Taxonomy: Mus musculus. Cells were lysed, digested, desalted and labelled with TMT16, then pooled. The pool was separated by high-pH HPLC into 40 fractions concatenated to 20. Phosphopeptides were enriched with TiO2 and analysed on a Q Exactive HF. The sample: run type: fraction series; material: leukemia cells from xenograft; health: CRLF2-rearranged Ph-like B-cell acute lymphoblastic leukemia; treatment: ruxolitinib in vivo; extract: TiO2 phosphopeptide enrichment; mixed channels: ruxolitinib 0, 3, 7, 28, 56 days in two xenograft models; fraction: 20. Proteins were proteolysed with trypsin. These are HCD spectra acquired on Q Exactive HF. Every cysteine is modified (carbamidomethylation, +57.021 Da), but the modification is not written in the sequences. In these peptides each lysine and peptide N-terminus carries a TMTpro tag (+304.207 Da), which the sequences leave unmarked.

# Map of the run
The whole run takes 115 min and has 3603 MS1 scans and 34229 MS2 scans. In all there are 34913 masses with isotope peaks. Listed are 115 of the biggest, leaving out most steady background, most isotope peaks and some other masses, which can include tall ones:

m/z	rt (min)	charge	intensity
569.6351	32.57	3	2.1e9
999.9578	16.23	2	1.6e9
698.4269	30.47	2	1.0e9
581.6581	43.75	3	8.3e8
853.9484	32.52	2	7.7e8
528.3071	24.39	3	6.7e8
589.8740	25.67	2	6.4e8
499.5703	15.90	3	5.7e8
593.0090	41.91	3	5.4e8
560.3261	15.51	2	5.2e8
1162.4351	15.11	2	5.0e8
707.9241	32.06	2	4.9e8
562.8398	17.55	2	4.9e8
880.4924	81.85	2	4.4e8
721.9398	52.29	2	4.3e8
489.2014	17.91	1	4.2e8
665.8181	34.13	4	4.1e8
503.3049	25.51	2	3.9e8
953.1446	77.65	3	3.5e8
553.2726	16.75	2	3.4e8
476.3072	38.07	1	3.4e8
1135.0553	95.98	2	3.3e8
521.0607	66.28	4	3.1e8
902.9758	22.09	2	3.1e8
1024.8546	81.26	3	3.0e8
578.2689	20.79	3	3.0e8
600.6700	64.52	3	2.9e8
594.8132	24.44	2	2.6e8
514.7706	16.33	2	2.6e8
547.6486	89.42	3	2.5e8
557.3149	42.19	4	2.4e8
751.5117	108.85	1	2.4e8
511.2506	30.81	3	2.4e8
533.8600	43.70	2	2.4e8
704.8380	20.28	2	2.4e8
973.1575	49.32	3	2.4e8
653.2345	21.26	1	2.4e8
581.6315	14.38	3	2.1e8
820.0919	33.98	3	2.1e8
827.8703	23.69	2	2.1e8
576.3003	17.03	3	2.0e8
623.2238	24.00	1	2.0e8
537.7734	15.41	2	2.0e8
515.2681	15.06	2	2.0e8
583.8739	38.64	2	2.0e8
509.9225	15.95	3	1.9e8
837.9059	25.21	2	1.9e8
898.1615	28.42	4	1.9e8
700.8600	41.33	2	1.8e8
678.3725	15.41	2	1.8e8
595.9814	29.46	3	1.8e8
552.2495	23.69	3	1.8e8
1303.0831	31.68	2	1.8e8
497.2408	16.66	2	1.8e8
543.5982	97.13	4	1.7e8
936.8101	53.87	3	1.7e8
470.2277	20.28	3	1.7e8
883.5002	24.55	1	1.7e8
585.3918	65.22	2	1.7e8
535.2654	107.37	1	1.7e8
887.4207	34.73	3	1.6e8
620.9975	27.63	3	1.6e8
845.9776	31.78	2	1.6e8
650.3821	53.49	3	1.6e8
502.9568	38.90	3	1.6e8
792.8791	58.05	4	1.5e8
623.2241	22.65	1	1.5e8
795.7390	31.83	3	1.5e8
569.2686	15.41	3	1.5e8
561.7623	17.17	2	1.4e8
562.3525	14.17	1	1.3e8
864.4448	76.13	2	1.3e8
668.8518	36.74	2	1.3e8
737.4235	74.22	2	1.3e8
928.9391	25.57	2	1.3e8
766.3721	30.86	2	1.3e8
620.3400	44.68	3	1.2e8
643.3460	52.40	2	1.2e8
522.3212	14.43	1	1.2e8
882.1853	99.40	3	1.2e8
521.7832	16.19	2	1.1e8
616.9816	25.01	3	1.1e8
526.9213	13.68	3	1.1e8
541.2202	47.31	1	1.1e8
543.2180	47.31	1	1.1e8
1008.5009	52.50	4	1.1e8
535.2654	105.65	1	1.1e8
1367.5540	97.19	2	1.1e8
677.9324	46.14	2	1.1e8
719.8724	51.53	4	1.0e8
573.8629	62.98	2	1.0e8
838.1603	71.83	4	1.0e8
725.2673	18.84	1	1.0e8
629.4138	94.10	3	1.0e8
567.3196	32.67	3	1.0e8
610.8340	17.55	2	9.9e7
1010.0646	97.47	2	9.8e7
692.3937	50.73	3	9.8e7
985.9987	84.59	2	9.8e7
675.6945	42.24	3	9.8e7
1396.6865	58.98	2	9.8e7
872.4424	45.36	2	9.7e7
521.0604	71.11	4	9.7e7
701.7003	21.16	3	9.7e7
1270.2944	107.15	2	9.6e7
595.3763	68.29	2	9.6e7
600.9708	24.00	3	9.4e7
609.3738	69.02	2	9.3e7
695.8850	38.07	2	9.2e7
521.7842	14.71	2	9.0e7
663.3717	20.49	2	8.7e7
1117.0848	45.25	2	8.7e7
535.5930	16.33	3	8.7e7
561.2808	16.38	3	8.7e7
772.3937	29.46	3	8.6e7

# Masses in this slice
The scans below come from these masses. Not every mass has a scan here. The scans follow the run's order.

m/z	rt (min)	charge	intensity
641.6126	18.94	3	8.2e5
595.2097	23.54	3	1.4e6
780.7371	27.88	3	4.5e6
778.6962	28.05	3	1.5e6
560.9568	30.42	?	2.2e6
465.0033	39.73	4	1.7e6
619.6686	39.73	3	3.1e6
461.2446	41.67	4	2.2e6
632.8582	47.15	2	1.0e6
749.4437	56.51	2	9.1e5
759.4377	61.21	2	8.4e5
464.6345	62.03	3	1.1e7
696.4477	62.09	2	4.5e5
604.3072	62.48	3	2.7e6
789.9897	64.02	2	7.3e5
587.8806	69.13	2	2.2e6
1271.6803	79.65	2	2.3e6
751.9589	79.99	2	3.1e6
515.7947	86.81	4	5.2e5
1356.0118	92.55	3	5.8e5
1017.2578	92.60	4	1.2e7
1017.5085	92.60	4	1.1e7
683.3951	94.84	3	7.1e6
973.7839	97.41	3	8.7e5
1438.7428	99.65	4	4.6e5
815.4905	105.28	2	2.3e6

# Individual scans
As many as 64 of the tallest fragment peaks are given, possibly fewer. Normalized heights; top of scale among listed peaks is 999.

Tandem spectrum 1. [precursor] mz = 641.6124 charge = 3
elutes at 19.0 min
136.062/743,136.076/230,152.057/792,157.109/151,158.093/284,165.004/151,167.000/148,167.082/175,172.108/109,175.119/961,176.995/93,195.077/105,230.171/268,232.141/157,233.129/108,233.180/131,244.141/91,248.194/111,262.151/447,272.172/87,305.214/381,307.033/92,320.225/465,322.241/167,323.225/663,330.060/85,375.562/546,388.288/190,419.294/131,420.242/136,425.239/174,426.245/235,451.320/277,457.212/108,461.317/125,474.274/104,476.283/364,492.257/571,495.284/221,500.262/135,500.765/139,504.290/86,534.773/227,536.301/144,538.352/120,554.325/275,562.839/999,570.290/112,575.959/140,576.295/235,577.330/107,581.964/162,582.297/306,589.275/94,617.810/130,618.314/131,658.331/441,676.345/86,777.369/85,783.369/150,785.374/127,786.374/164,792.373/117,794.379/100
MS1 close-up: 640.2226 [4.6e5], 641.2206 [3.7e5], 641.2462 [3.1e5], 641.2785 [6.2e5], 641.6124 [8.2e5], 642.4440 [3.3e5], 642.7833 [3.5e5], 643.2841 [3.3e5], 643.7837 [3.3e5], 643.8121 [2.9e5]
Annotation:
* 175.119 = y1
* 232.141 = y2
* 492.257 = y4
* 536.301 = b3
* 500.262 = b7²⁺
* 157.109 = y1-H2O
* 158.093 = y1-NH3
* 658.331 = y6-H3PO4
* 534.773 = b8-H3PO4²⁺
* 136.076 = imm Y
* 305.214 = intact tag
* 500.765 = b7²⁺ M+1
Likeliest peptide: SGSYSGRS(+79.97)PS(+79.97)PYGR with an M+1 precursor (60%)

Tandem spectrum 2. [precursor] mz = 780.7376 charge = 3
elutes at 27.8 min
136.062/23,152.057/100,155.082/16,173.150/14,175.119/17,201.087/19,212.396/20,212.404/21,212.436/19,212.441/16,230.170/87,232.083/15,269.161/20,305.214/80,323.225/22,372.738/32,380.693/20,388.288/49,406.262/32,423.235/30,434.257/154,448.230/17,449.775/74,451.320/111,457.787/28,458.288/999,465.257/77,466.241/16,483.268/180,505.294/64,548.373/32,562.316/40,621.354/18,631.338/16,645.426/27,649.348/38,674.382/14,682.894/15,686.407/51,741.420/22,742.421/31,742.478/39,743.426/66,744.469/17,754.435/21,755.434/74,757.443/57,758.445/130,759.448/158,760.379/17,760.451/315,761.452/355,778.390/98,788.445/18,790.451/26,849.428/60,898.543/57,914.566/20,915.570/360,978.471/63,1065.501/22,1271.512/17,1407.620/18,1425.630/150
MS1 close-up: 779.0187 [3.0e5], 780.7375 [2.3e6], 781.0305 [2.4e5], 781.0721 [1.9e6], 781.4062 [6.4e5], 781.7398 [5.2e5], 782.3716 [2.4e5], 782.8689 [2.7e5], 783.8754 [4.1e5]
Annotation:
* 451.320 = y1
* 915.570 = y6
* 458.288 = y6²⁺
* 434.257 = b1
* 505.294 = b2
* 562.316 = b3
* 649.348 = b4
* 778.390 = b5
* 849.428 = b6
* 978.471 = b7
* 1065.501 = b8
* 1425.630 = b12
* 744.469 = y4-NH3
* 372.738 = y4-NH3²⁺
* 898.543 = y6-NH3
* 449.775 = y6-NH3²⁺
* 631.338 = b4-H2O
* 760.379 = b5-H2O
* 1407.620 = b12-H2O
* 406.262 = a1
* 621.354 = a4
* 155.082 = int PG
* 201.087 = int EA
* 465.257 = int PGPGR
* 305.214 = intact tag
Likeliest peptide: EAGSEAESSSADPGPGRK (99%)

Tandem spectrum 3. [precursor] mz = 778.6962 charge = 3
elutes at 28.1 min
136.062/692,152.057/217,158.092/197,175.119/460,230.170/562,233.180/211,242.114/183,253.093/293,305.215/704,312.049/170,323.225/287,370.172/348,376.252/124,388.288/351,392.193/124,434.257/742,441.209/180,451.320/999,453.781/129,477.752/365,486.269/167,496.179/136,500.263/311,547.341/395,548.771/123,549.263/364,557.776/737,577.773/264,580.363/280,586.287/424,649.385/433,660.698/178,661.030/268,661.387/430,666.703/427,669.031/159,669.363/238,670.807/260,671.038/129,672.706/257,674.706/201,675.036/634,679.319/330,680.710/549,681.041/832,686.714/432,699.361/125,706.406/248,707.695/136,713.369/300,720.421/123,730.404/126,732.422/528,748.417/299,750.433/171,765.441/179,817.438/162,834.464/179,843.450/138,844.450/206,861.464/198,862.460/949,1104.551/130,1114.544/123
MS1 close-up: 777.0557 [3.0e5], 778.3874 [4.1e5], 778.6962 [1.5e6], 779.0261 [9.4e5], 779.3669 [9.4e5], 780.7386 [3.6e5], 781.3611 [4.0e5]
Annotation:
* 451.320 = y1
* 580.363 = y2
* 434.257 = b1
* 547.341 = b2
* 661.387 = b3
* 748.417 = b4
* 862.460 = b5
* 500.263 = b6²⁺
* 1114.544 = b7
* 557.776 = b7²⁺
* 586.287 = b8²⁺
* 679.319 = b10²⁺
* 649.385 = y3-H3PO4
* 750.433 = y4-H3PO4
* 730.404 = b4-H2O
* 844.450 = b5-H2O
* 548.771 = b7-H2O²⁺
* 549.263 = b7-NH3²⁺
* 577.773 = b8-NH3²⁺
* 670.807 = b10-NH3²⁺
* 720.421 = a4
* 834.464 = a5
* 305.215 = intact tag
Likeliest peptide: ELNSNHDGADETS(+79.97)EK (95%); or ELNSNHDGADET(+79.97)SEK (5%)
The doubt is over which residue is modified.

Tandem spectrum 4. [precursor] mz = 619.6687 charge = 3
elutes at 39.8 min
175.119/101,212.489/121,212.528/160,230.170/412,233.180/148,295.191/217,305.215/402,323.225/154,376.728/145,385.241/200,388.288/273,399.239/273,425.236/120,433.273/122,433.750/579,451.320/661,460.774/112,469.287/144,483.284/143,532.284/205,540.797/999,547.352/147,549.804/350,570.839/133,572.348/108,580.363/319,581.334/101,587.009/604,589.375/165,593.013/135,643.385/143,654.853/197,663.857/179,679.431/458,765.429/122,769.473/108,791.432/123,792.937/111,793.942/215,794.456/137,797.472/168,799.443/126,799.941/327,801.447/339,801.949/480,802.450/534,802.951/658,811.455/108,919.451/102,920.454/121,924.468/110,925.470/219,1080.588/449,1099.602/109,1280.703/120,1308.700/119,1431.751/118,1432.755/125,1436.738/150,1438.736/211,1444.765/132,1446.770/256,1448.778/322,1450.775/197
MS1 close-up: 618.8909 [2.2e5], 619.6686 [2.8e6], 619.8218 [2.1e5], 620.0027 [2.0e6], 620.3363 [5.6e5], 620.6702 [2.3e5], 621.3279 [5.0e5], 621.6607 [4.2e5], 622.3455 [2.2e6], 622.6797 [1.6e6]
Annotation:
* 451.320 = y1
* 580.363 = y2
* 679.431 = y3
* 794.456 = y4
* 433.273 = b1
* 589.375 = b2
* 295.191 = b2²⁺
* 797.472 = b4
* 399.239 = b4²⁺
* 1099.602 = y7-H3PO4
* 572.348 = b2-NH3
* 643.385 = b3-NH3
* 433.750 = b5-H3PO4²⁺
* 483.284 = b6-H3PO4²⁺
* 1080.588 = b7-H3PO4
* 540.797 = b7-H3PO4²⁺
* 1308.700 = b9-H3PO4
* 654.853 = b9-H3PO4²⁺
* 769.473 = a4
* 587.009 = precursor-H3PO4³⁺
* 305.215 = intact tag
Likeliest peptide: QRAHS(+79.97)VDVEK (99%)

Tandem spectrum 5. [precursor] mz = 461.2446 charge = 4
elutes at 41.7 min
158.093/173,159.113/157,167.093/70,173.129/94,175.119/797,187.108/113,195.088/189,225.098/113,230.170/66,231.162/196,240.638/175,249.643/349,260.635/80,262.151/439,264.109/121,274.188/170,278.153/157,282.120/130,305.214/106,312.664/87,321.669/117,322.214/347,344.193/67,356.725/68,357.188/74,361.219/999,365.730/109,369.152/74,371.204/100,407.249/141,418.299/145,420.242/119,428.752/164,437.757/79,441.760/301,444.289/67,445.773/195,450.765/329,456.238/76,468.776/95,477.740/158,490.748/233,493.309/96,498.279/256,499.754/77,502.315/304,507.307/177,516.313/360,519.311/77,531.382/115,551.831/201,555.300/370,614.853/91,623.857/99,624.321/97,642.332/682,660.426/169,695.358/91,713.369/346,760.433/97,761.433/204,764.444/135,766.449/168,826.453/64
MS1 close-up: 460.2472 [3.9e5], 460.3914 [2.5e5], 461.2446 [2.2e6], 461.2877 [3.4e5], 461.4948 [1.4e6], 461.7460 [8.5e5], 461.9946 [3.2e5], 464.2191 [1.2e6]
Annotation:
* 175.119 = y1
* 274.188 = y2
* 361.219 = y3
* 498.279 = y4
* 249.643 = y4²⁺
* 555.300 = y5
* 278.153 = y5²⁺
* 642.332 = y6
* 321.669 = y6²⁺
* 713.369 = y7
* 357.188 = y7²⁺
* 826.453 = y8
* 231.162 = b1²⁺
* 371.204 = b3²⁺
* 158.093 = y1-NH3
* 344.193 = y3-NH3
* 240.638 = y4-H2O²⁺
* 624.321 = y6-H2O
* 312.664 = y6-H2O²⁺
* 695.358 = y7-H2O
* 322.214 = b3-H3PO4²⁺
* 365.730 = b4-H3PO4²⁺
* 456.238 = b5-H2O²⁺
* 499.754 = b6-H2O²⁺
* 516.313 = b7-H3PO4²⁺
* 551.831 = b8-H3PO4²⁺
* 623.857 = b10-H3PO4²⁺
* 159.113 = int SV-CO
* 167.093 = int GH-CO
* 187.108 = int SV
* 195.088 = int GH
* 225.098 = int HS
* 264.109 = int SGH-H2O
* 282.120 = int SGH
* 369.152 = int SGHS
* 305.214 = intact tag
Likeliest peptide: RLS(+79.97)STSLASGHSVR (95%)

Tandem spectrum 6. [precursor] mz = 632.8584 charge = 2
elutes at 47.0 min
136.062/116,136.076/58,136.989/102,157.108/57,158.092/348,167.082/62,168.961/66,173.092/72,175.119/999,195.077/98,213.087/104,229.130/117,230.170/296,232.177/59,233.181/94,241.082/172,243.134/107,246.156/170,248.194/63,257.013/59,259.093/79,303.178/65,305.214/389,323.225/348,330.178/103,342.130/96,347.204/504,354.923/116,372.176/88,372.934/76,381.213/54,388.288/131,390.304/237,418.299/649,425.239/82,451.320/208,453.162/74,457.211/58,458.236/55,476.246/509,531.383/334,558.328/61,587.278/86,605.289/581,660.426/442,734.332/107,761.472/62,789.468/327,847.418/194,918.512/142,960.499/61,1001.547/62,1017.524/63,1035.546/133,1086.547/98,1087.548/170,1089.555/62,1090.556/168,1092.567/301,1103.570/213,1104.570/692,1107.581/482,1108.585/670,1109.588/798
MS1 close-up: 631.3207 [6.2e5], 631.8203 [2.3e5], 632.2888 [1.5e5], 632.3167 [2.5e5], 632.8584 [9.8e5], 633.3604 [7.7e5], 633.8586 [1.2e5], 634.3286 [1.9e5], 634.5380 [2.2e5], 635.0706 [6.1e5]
Annotation:
* 175.119 = y1
* 246.156 = y2
* 347.204 = y3
* 476.246 = y4
* 605.289 = y5
* 734.332 = y6
* 847.418 = y7
* 418.299 = b1
* 531.383 = b2
* 660.426 = b3
* 789.468 = b4
* 918.512 = b5
* 157.108 = y1-H2O
* 158.092 = y1-NH3
* 229.130 = y2-NH3
* 330.178 = y3-NH3
* 458.236 = y4-H2O
* 587.278 = y5-H2O
* 1001.547 = b6-H2O
* 390.304 = a1
* 761.472 = a4
* 173.092 = int TA
* 241.082 = int EE-H2O
* 243.134 = int IE
* 259.093 = int EE
* 372.176 = int IEE
* 305.214 = intact tag
Likeliest peptide: LIEEETAR (99%)

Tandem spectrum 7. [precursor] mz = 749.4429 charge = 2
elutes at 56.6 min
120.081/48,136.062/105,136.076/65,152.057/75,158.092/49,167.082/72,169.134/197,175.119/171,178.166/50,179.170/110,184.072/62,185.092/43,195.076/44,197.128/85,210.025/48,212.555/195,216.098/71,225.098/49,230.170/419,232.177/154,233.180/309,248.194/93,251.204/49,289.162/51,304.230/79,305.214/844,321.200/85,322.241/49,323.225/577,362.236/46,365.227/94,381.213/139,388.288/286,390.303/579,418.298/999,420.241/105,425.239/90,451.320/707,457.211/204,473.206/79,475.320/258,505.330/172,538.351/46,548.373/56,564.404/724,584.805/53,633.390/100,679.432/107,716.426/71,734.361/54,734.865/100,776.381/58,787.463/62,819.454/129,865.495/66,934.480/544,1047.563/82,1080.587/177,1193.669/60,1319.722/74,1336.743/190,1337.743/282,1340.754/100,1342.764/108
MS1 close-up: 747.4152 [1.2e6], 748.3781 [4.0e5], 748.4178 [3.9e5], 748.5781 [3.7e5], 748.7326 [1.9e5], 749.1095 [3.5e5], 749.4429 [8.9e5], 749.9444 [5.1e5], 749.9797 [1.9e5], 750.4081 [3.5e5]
Annotation:
* 451.320 = y1
* 564.404 = y2
* 679.432 = y3
* 865.495 = y5
* 1080.587 = y7
* 418.298 = b1
* 505.330 = b2
* 633.390 = b3
* 819.454 = b5
* 934.480 = b6
* 1047.563 = b7
* 390.303 = a1
* 305.214 = intact tag
Likeliest peptide: ISQDADLK (99%)

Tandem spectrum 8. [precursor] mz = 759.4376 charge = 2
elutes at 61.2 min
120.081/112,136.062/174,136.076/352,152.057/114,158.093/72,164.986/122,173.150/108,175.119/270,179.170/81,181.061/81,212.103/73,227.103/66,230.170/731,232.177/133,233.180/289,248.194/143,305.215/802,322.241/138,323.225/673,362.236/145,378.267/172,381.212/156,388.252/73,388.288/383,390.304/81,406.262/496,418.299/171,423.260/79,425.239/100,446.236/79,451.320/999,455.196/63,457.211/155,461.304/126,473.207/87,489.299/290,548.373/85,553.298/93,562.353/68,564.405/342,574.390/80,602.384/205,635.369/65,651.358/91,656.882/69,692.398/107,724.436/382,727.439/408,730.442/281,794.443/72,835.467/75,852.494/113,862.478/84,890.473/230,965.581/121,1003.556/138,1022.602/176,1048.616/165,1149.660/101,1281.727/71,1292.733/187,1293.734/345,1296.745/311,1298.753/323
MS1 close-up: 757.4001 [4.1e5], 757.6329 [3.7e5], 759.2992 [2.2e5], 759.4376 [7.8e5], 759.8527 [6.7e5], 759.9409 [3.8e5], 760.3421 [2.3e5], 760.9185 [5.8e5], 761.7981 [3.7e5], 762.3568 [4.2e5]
Annotation:
* 451.320 = y1
* 564.405 = y2
* 724.436 = y3
* 852.494 = y4
* 965.581 = y5
* 406.262 = b1
* 553.298 = b2
* 794.443 = b4
* 835.467 = y4-NH3
* 1048.616 = y6-CH4SO
* 489.299 = b2-CH4SO
* 602.384 = b3-CH4SO
* 730.442 = b4-CH4SO
* 890.473 = b5-CH4SO
* 1003.556 = b6-CH4SO
* 378.267 = a1
* 727.439 = precursor-CH4SO²⁺
* 305.215 = intact tag
Likeliest peptide: TM(+15.99)LQCLK (99%)

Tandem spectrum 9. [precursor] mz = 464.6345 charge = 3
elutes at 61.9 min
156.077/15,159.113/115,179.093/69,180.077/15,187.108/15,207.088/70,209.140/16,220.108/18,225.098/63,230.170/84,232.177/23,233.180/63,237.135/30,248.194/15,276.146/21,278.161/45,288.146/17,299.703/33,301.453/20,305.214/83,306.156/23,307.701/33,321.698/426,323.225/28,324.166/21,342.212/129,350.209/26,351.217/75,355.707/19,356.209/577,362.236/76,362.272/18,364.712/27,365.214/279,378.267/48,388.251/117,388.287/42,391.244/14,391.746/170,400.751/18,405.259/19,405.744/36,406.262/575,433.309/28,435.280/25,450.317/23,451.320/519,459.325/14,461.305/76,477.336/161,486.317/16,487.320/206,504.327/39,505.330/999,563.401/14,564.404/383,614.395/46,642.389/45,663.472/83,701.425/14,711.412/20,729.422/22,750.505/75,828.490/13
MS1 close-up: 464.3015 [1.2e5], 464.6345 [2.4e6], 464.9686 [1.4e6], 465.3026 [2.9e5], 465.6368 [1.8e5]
Annotation:
* 451.320 = y1
* 564.404 = y2
* 663.472 = y3
* 750.505 = y4
* 406.262 = b1
* 505.330 = b2
* 642.389 = b3
* 321.698 = b3²⁺
* 729.422 = b4
* 365.214 = b4²⁺
* 828.490 = b5
* 433.309 = y1-H2O
* 435.280 = y5-H2O²⁺
* 487.320 = b2-H2O
* 711.412 = b4-H2O
* 356.209 = b4-H2O²⁺
* 405.744 = b5-H2O²⁺
* 378.267 = a1
* 477.336 = a2
* 614.395 = a3
* 701.425 = a4
* 159.113 = int SV-CO
* 187.108 = int SV
* 207.088 = int HS-H2O
* 209.140 = int VH-CO
* 225.098 = int HS
* 237.135 = int VH
* 306.156 = int VHS-H2O
* 324.166 = int VHS
* 305.214 = intact tag
Likeliest peptide: TVHSVIK (99%)

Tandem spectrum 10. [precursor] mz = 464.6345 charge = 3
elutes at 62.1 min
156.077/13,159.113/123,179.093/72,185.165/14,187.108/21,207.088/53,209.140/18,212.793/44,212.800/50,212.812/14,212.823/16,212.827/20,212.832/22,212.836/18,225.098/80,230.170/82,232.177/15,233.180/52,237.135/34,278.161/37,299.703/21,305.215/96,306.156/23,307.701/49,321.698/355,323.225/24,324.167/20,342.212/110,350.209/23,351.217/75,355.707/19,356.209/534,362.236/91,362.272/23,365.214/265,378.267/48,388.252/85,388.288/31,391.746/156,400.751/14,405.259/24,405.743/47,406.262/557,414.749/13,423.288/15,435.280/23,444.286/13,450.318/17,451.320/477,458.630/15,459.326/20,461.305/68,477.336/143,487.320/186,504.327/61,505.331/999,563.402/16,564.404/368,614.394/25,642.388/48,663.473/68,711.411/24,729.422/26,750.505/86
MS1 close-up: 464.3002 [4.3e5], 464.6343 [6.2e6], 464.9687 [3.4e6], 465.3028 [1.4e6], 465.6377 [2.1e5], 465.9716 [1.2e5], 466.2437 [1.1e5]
Same precursor as scan 9 and at about the same time. Shared peaks include that scan's b3, b3²⁺, b4, b4²⁺, y1, y2, y3 and y4.
Annotation:
* 451.320 = y1
* 564.404 = y2
* 663.473 = y3
* 750.505 = y4
* 444.286 = y5²⁺
* 406.262 = b1
* 505.331 = b2
* 642.388 = b3
* 321.698 = b3²⁺
* 729.422 = b4
* 365.214 = b4²⁺
* 414.749 = b5²⁺
* 435.280 = y5-H2O²⁺
* 487.320 = b2-H2O
* 711.411 = b4-H2O
* 356.209 = b4-H2O²⁺
* 405.743 = b5-H2O²⁺
* 378.267 = a1
* 477.336 = a2
* 614.394 = a3
* 458.630 = precursor-H2O³⁺
* 159.113 = int SV-CO
* 187.108 = int SV
* 207.088 = int HS-H2O
* 209.140 = int VH-CO
* 225.098 = int HS
* 237.135 = int VH
* 306.156 = int VHS-H2O
* 324.167 = int VHS
* 305.215 = intact tag
Likeliest peptide: TVHSVIK (99%)

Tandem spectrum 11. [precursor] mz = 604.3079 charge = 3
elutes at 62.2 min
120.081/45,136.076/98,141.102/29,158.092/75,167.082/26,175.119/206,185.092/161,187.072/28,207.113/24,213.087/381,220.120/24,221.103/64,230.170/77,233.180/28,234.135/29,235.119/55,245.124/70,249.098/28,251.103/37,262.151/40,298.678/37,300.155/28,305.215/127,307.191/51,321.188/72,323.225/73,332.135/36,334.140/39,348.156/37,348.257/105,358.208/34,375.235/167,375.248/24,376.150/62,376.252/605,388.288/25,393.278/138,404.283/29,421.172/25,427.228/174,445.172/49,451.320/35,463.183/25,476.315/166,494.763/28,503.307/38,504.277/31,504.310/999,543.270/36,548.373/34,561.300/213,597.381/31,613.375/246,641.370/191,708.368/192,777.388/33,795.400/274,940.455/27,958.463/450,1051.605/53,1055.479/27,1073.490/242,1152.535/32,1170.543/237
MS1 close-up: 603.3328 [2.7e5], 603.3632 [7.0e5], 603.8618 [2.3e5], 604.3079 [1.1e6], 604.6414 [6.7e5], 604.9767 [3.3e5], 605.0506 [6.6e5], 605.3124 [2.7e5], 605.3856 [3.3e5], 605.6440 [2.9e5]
Annotation:
* 175.119 = y1
* 262.151 = y2
* 375.235 = y3
* 504.277 = y4
* 561.300 = y5
* 708.368 = y6
* 795.400 = y7
* 958.463 = y8
* 1073.490 = y9
* 1170.543 = y10
* 376.252 = b1
* 504.310 = b2
* 641.370 = b3
* 321.188 = b3²⁺
* 427.228 = b5²⁺
* 158.092 = y1-NH3
* 245.124 = y2-NH3
* 358.208 = y3-NH3
* 777.388 = y7-H2O
* 940.455 = y8-H2O
* 1055.479 = y9-H2O
* 1152.535 = y10-H2O
* 543.270 = b7-H2O²⁺
* 348.257 = a1
* 476.315 = a2
* 613.375 = a3
* 185.092 = int PD-CO
* 187.072 = int GE
* 213.087 = int PD
* 235.119 = int HP
* 251.103 = int YS
* 300.155 = int GEL
* 334.140 = int FGE
* 376.150 = int PDY
* 421.172 = int SFGE
* 463.183 = int PDYS
* 120.081 = imm F
* 136.076 = imm Y
* 305.215 = intact tag
Likeliest peptide: AQHPDYSFGELSR (99%)

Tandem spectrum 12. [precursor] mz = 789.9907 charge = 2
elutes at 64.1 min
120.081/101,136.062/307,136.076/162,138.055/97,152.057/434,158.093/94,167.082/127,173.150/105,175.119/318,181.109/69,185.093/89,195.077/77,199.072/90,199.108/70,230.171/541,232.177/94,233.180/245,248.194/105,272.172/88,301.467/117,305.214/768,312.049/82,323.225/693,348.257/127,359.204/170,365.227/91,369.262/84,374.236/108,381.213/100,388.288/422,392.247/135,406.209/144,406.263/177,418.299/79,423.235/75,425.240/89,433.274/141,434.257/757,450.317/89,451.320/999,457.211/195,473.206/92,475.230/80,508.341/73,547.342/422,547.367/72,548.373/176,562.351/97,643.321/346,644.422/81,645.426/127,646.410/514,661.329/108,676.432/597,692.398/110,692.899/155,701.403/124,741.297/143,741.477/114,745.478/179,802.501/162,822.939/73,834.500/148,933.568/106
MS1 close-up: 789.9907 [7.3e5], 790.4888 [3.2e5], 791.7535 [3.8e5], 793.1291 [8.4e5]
Annotation:
* 451.320 = y1
* 676.432 = y3
* 834.500 = y5
* 933.568 = y6
* 434.257 = b1
* 547.342 = b2
* 646.410 = b3
* 745.478 = b4
* 802.501 = b5
* 562.351 = y2-NH3
* 406.263 = a1
* 305.214 = intact tag
Likeliest peptide: EIVVGTPQK (99%)

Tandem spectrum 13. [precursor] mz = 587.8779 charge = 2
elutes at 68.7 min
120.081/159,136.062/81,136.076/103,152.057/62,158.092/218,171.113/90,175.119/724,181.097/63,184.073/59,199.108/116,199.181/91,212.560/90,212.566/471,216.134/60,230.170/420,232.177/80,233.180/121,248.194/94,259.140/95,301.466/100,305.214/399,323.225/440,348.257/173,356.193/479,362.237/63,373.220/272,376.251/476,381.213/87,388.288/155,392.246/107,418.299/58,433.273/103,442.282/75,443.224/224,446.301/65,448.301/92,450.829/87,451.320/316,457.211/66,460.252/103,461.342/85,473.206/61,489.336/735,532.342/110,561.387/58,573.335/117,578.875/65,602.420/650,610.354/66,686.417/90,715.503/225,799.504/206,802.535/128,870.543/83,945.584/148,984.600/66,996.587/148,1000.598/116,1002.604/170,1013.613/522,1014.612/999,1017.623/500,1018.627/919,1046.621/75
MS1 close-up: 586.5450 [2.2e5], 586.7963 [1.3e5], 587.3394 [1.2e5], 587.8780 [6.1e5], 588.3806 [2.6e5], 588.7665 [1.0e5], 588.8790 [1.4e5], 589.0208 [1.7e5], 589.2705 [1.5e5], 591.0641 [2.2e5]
Annotation:
* 175.119 = y1
* 373.220 = y3
* 460.252 = y4
* 573.335 = y5
* 686.417 = y6
* 799.504 = y7
* 376.251 = b1
* 489.336 = b2
* 602.420 = b3
* 715.503 = b4
* 802.535 = b5
* 158.092 = y1-NH3
* 259.140 = y2-NH3
* 356.193 = y3-NH3
* 443.224 = y4-NH3
* 348.257 = a1
* 461.342 = a2
* 578.875 = precursor-H2O²⁺
* 305.214 = intact tag
Likeliest peptide: ALILSPTR (99%)

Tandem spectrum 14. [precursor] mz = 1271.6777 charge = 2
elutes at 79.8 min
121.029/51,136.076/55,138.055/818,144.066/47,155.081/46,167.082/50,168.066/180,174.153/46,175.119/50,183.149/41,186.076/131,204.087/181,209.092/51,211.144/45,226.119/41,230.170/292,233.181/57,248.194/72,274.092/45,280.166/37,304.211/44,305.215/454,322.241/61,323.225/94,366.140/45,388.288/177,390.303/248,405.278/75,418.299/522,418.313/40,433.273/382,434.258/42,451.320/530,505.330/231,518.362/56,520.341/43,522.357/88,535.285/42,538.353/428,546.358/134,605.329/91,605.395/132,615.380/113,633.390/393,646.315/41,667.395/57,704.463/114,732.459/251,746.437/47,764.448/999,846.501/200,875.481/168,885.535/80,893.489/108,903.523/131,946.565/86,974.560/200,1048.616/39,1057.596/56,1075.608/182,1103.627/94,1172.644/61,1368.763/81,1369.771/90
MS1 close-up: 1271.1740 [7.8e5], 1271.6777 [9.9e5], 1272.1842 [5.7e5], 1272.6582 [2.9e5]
Annotation:
* 451.320 = y1
* 538.353 = y2
* 667.395 = y3
* 764.448 = y4
* 893.489 = y5
* 1103.627 = y7
* 418.299 = b1
* 505.330 = b2
* 633.390 = b3
* 732.459 = b4
* 846.501 = b5
* 903.523 = b6
* 974.560 = b7
* 1075.608 = b8
* 520.341 = y2-H2O
* 746.437 = y4-H2O
* 875.481 = y5-H2O
* 1368.763 = y10-H3PO4
* 615.380 = b3-H2O
* 1057.596 = b8-H2O
* 390.303 = a1
* 605.395 = a3
* 704.463 = a4
* 946.565 = a7
* 183.149 = int PI-CO
* 211.144 = int PI
* 305.215 = intact tag
* 1369.771 = y10-H3PO4 M+1
Likeliest peptide: LSQVNGATPVS(+79.97)PIEPESK with an M+1 precursor (98%)

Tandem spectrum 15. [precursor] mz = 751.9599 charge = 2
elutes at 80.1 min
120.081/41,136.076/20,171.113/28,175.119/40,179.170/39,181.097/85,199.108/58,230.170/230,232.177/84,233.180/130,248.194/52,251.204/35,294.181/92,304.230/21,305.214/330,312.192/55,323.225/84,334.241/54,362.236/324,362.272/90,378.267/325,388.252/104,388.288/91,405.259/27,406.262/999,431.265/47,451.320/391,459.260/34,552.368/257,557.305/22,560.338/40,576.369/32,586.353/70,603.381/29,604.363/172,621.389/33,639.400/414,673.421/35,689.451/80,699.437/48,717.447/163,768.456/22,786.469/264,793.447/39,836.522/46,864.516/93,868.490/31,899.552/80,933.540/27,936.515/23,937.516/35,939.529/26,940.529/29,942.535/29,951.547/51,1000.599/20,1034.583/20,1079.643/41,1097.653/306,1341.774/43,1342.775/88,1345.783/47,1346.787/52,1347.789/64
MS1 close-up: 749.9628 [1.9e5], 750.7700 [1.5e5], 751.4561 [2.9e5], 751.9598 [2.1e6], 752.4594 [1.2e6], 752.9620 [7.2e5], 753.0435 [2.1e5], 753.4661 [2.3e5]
Annotation:
* 451.320 = y1
* 552.368 = y2
* 639.400 = y3
* 786.469 = y4
* 899.552 = y5
* 1000.599 = y6
* 1097.653 = y7
* 406.262 = b1
* 604.363 = b3
* 717.447 = b4
* 864.516 = b5
* 951.547 = b6
* 621.389 = y3-H2O
* 768.456 = y4-H2O
* 1079.643 = y7-H2O
* 586.353 = b3-H2O
* 699.437 = b4-H2O
* 933.540 = b6-H2O
* 1034.583 = b7-H2O
* 378.267 = a1
* 576.369 = a3
* 689.451 = a4
* 836.522 = a5
* 171.113 = int PT-CO
* 181.097 = int PT-H2O
* 199.108 = int PT
* 294.181 = int PTL-H2O
* 312.192 = int PTL
* 459.260 = int PTLF
* 120.081 = imm F
* 305.214 = intact tag
Likeliest peptide: TPTLFSTK (99%)

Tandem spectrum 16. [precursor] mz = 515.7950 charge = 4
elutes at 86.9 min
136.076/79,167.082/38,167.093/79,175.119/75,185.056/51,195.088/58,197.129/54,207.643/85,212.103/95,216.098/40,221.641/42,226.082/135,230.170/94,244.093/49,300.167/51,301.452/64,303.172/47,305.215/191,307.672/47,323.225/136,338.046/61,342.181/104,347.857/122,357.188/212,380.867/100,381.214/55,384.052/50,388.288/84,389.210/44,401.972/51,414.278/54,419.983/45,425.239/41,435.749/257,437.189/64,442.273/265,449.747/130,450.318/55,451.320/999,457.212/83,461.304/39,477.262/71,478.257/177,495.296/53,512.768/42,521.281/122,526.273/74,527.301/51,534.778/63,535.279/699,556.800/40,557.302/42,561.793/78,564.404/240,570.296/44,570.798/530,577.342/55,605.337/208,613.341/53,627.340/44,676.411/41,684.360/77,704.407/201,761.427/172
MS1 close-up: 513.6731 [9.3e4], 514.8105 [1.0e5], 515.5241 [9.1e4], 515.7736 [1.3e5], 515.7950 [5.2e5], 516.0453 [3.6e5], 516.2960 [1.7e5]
Annotation:
* 451.320 = y1
* 564.404 = y2
* 442.273 = b1
* 221.641 = b1²⁺
* 605.337 = b2
* 303.172 = b2²⁺
* 704.407 = b3
* 761.427 = b4
* 381.214 = b4²⁺
* 449.747 = b5²⁺
* 300.167 = b5³⁺
* 478.257 = b6²⁺
* 535.279 = b7²⁺
* 357.188 = b7³⁺
* 570.798 = b8²⁺
* 380.867 = b8³⁺
* 627.340 = b9²⁺
* 684.360 = b10²⁺
* 526.273 = b7-H2O²⁺
* 561.793 = b8-H2O²⁺
* 414.278 = a1
* 577.342 = a2
* 676.411 = a3
* 167.093 = int GH-CO
* 195.088 = int GH
* 216.098 = int NE-CO
* 226.082 = int NE-H2O
* 244.093 = int NE
* 136.076 = imm Y
* 305.215 = intact tag
Likeliest peptide: HYVGHGNAINELK (99%)

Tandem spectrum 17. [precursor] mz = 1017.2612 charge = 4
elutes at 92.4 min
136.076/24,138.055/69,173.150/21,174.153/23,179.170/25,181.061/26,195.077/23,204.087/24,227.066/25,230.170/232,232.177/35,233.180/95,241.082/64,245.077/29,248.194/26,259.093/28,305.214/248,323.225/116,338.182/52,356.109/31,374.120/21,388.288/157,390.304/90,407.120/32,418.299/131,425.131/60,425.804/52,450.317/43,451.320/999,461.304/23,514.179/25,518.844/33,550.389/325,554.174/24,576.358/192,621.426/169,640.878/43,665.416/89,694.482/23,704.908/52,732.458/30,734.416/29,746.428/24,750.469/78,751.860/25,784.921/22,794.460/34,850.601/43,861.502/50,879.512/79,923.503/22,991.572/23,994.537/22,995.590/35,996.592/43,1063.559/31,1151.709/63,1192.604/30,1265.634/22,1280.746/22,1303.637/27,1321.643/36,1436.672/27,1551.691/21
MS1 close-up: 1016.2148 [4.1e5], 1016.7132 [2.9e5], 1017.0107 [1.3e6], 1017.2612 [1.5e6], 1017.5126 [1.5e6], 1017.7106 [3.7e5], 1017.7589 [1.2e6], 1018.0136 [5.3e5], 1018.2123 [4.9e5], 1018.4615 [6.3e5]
Annotation:
* 451.320 = y1
* 550.389 = y2
* 621.426 = y3
* 750.469 = y4
* 879.512 = y5
* 994.537 = y6
* 418.299 = b1
* 850.601 = b2
* 425.804 = b2²⁺
* 518.844 = b3²⁺
* 1151.709 = b4
* 576.358 = b4²⁺
* 1280.746 = b5
* 640.878 = b5²⁺
* 704.908 = b6²⁺
* 732.458 = y4-H2O
* 861.502 = y5-H2O
* 1063.559 = y7-H3PO4
* 1192.604 = y8-H3PO4
* 1321.643 = y9-H3PO4
* 1436.672 = y10-H3PO4
* 1551.691 = y11-H3PO4
* 746.428 = b7-H2O²⁺
* 390.304 = a1
* 227.066 = int DE-H2O
* 241.082 = int EE-H2O
* 245.077 = int DE
* 259.093 = int EE
* 356.109 = int DEE-H2O
* 374.120 = int DEE
* 734.416 = int KWD
* 305.214 = intact tag
Likeliest peptide: IKWDEQTSNTKGDDDEES(+79.97)DEEAVK with an M+1 precursor (90%); or IKWDEQT(+79.97)SNTKGDDDEESDEEAVK with an M+1 precursor (5%)
The doubt is over which residue is modified.

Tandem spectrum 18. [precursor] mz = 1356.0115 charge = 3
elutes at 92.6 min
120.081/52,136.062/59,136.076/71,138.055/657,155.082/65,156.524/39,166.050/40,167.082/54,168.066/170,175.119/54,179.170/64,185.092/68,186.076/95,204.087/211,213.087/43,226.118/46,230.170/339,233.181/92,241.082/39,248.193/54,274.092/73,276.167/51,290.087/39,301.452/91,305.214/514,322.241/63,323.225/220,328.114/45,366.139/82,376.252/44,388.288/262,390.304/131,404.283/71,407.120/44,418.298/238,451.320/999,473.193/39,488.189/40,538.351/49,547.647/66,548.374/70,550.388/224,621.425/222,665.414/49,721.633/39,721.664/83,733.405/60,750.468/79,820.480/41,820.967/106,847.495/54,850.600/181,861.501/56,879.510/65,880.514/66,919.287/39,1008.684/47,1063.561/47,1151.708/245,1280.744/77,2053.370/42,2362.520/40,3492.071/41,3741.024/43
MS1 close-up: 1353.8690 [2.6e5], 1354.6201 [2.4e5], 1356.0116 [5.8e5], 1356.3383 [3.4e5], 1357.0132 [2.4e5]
Annotation:
* 451.320 = y1
* 550.388 = y2
* 621.425 = y3
* 750.468 = y4
* 879.510 = y5
* 418.298 = b1
* 850.600 = b2
* 1151.708 = b4
* 1280.744 = b5
* 861.501 = y5-H2O
* 1063.561 = y7-H3PO4
* 390.304 = a1
* 1008.684 = a3
* 305.214 = intact tag
* 880.514 = y5 M+1
Likeliest peptide: IKWDEQTSNTKGDDDEES(+79.97)DEEAVK with an M+1 precursor (75%); or IKWDEQTS(+79.97)NTKGDDDEESDEEAVK with an M+1 precursor (5%); or IKWDEQT(+79.97)SNTKGDDDEESDEEAVK with an M+1 precursor (5%)
The doubt is over which residue is modified.

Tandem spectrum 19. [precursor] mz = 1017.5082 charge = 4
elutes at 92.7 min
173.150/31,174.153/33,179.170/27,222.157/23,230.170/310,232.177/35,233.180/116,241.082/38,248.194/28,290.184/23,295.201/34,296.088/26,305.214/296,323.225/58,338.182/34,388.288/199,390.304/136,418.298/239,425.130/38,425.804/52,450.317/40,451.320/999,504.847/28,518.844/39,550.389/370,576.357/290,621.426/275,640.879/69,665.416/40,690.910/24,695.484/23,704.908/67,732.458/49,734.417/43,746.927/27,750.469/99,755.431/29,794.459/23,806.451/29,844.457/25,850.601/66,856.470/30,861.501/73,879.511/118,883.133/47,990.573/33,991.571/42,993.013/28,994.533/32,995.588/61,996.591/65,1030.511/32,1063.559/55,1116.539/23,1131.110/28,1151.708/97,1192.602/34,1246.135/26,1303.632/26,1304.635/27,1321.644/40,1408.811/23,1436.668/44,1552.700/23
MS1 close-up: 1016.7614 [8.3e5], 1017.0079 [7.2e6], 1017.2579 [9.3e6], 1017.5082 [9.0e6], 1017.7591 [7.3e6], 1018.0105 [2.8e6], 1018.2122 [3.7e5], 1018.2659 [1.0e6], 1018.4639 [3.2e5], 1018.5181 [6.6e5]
Annotation:
* 451.320 = y1
* 550.389 = y2
* 621.426 = y3
* 750.469 = y4
* 879.511 = y5
* 994.533 = y6
* 418.298 = b1
* 850.601 = b2
* 425.804 = b2²⁺
* 518.844 = b3²⁺
* 1151.708 = b4
* 576.357 = b4²⁺
* 640.879 = b5²⁺
* 1408.811 = b6
* 704.908 = b6²⁺
* 755.431 = b7²⁺
* 844.457 = b14³⁺
* 732.458 = y4-H2O
* 861.501 = y5-H2O
* 1063.559 = y7-H3PO4
* 1192.602 = y8-H3PO4
* 1321.644 = y9-H3PO4
* 1436.668 = y10-H3PO4
* 390.304 = a1
* 734.417 = int KWD
* 305.214 = intact tag
Likeliest peptide: IKWDEQTSNTKGDDDEES(+79.97)DEEAVK with an M+2 precursor (98%)

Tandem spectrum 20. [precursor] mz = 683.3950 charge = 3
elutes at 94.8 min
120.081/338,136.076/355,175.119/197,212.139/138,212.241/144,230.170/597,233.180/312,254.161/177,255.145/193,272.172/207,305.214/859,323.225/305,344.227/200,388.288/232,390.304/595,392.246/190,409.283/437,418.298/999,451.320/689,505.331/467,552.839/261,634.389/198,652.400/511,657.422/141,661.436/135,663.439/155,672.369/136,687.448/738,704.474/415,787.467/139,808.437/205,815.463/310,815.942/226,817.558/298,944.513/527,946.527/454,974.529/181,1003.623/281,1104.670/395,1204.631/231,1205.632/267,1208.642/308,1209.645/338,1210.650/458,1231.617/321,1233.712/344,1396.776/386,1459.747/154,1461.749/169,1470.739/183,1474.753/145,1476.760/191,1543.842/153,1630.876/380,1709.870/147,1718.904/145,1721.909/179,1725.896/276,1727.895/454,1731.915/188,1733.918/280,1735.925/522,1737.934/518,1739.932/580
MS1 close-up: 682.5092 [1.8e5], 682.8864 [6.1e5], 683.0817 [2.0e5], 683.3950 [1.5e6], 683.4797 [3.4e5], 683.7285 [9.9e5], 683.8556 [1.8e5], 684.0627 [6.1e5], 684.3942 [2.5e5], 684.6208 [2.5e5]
Annotation:
* 451.320 = y1
* 704.474 = y3
* 817.558 = y4
* 409.283 = y4²⁺
* 1003.623 = y6
* 1104.670 = y7
* 552.839 = y7²⁺
* 1233.712 = y8
* 1396.776 = y9
* 1543.842 = y10
* 1630.876 = y11
* 815.942 = y11²⁺
* 418.298 = b1
* 505.331 = b2
* 652.400 = b3
* 815.463 = b4
* 944.513 = b5
* 1231.617 = b8
* 687.448 = y3-NH3
* 344.227 = y3-NH3²⁺
* 634.389 = b3-H2O
* 390.304 = a1
* 787.467 = a4
* 254.161 = int PR
* 120.081 = imm F
* 136.076 = imm Y
* 305.214 = intact tag
Likeliest peptide: LSFYETGEIPRK (99%)

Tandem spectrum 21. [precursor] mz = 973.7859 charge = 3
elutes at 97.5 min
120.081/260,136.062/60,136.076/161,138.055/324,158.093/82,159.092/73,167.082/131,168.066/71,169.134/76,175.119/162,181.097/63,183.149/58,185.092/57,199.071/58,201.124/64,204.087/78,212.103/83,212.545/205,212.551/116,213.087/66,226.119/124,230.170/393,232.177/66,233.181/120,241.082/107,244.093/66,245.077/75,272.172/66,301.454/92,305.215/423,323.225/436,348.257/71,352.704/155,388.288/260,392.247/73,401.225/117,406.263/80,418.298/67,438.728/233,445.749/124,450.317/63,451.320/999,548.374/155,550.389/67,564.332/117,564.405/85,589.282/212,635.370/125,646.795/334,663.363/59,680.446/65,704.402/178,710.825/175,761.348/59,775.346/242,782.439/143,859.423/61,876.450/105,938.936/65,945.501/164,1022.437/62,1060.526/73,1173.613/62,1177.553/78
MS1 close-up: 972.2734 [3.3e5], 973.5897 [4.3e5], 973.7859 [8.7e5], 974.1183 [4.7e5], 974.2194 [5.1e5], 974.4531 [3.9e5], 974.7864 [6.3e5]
Annotation:
* 451.320 = y1
* 704.402 = b4
* 352.704 = b4²⁺
* 876.450 = b6
* 438.728 = b6²⁺
* 1177.553 = b8
* 589.282 = b8²⁺
* 646.795 = b9²⁺
* 710.825 = b10²⁺
* 775.346 = b11²⁺
* 938.936 = b14²⁺
* 635.370 = y3-H3PO4
* 782.439 = y4-H3PO4
* 945.501 = y5-H3PO4
* 1060.526 = y6-H3PO4
* 1173.613 = y7-H3PO4
* 859.423 = b6-NH3
* 244.093 = int DQ
* 120.081 = imm F
* 136.076 = imm Y
* 159.092 = imm W
* 305.215 = intact tag
Likeliest peptide: GRADGDWDDQEVLDYFS(+79.97)DK (99%)

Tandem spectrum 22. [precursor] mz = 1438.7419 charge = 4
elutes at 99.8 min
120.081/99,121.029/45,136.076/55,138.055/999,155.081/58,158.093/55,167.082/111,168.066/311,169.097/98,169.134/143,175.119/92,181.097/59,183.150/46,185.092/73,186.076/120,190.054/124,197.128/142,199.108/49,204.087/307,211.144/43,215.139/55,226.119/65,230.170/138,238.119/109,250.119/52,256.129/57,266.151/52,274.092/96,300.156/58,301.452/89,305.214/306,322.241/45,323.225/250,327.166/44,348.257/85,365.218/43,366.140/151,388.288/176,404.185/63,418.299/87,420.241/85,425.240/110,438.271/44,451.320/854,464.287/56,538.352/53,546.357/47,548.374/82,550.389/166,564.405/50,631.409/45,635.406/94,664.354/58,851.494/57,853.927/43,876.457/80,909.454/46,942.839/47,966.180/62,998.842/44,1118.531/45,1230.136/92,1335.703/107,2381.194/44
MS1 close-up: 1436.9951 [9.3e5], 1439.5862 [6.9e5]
Annotation: none made
Likeliest peptide: no confident match

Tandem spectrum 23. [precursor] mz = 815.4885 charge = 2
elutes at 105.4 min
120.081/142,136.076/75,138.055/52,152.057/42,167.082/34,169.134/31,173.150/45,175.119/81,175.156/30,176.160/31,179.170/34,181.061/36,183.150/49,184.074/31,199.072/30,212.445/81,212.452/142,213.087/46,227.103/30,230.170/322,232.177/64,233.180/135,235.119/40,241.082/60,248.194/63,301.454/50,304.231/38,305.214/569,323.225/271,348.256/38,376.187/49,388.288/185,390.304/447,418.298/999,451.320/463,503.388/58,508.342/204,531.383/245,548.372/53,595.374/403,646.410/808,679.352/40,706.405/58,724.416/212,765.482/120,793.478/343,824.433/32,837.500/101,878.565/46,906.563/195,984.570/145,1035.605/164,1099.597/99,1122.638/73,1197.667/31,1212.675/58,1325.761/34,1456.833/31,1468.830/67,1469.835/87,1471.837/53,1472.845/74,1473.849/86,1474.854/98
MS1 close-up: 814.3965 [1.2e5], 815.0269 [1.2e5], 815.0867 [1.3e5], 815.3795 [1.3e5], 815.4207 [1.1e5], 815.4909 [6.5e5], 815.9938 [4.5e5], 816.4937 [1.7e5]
Annotation:
* 451.320 = y1
* 508.342 = y2
* 595.374 = y3
* 724.416 = y4
* 837.500 = y5
* 984.570 = y6
* 1099.597 = y7
* 1212.675 = y8
* 418.298 = b1
* 531.383 = b2
* 646.410 = b3
* 793.478 = b4
* 906.563 = b5
* 1035.605 = b6
* 1122.638 = b7
* 706.405 = y4-H2O
* 390.304 = a1
* 503.388 = a2
* 765.482 = a4
* 878.565 = a5
* 376.187 = int IDF
* 120.081 = imm F
* 305.214 = intact tag
Likeliest peptide: LIDFLESGK (99%)

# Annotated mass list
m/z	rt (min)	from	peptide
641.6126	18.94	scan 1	SGSYSGRS(+79.97)PS(+79.97)PYGR with an M+1 precursor (uncertain)
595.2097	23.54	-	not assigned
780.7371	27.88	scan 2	EAGSEAESSSADPGPGRK
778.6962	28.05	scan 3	ELNSNHDGADETS(+79.97)EK (site uncertain)
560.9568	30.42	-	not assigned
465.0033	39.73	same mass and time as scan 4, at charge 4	QRAHS(+79.97)VDVEK
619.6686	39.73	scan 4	QRAHS(+79.97)VDVEK
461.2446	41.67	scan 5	RLS(+79.97)STSLASGHSVR
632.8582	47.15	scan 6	LIEEETAR
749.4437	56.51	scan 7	ISQDADLK
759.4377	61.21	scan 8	TM(+15.99)LQCLK
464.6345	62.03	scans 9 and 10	TVHSVIK
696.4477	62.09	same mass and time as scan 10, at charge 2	TVHSVIK
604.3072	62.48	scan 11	AQHPDYSFGELSR
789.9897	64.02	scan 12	EIVVGTPQK
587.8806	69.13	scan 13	ALILSPTR
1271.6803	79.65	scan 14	LSQVNGATPVS(+79.97)PIEPESK with an M+1 precursor
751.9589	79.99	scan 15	TPTLFSTK
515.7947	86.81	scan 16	HYVGHGNAINELK
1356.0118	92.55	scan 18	IKWDEQTSNTKGDDDEES(+79.97)DEEAVK with an M+1 precursor (site uncertain)
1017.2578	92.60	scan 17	IKWDEQTSNTKGDDDEES(+79.97)DEEAVK with an M+1 precursor (site uncertain)
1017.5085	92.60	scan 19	IKWDEQTSNTKGDDDEES(+79.97)DEEAVK with an M+2 precursor
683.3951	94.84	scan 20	LSFYETGEIPRK
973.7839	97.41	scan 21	GRADGDWDDQEVLDYFS(+79.97)DK
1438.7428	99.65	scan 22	not assigned
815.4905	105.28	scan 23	LIDFLESGK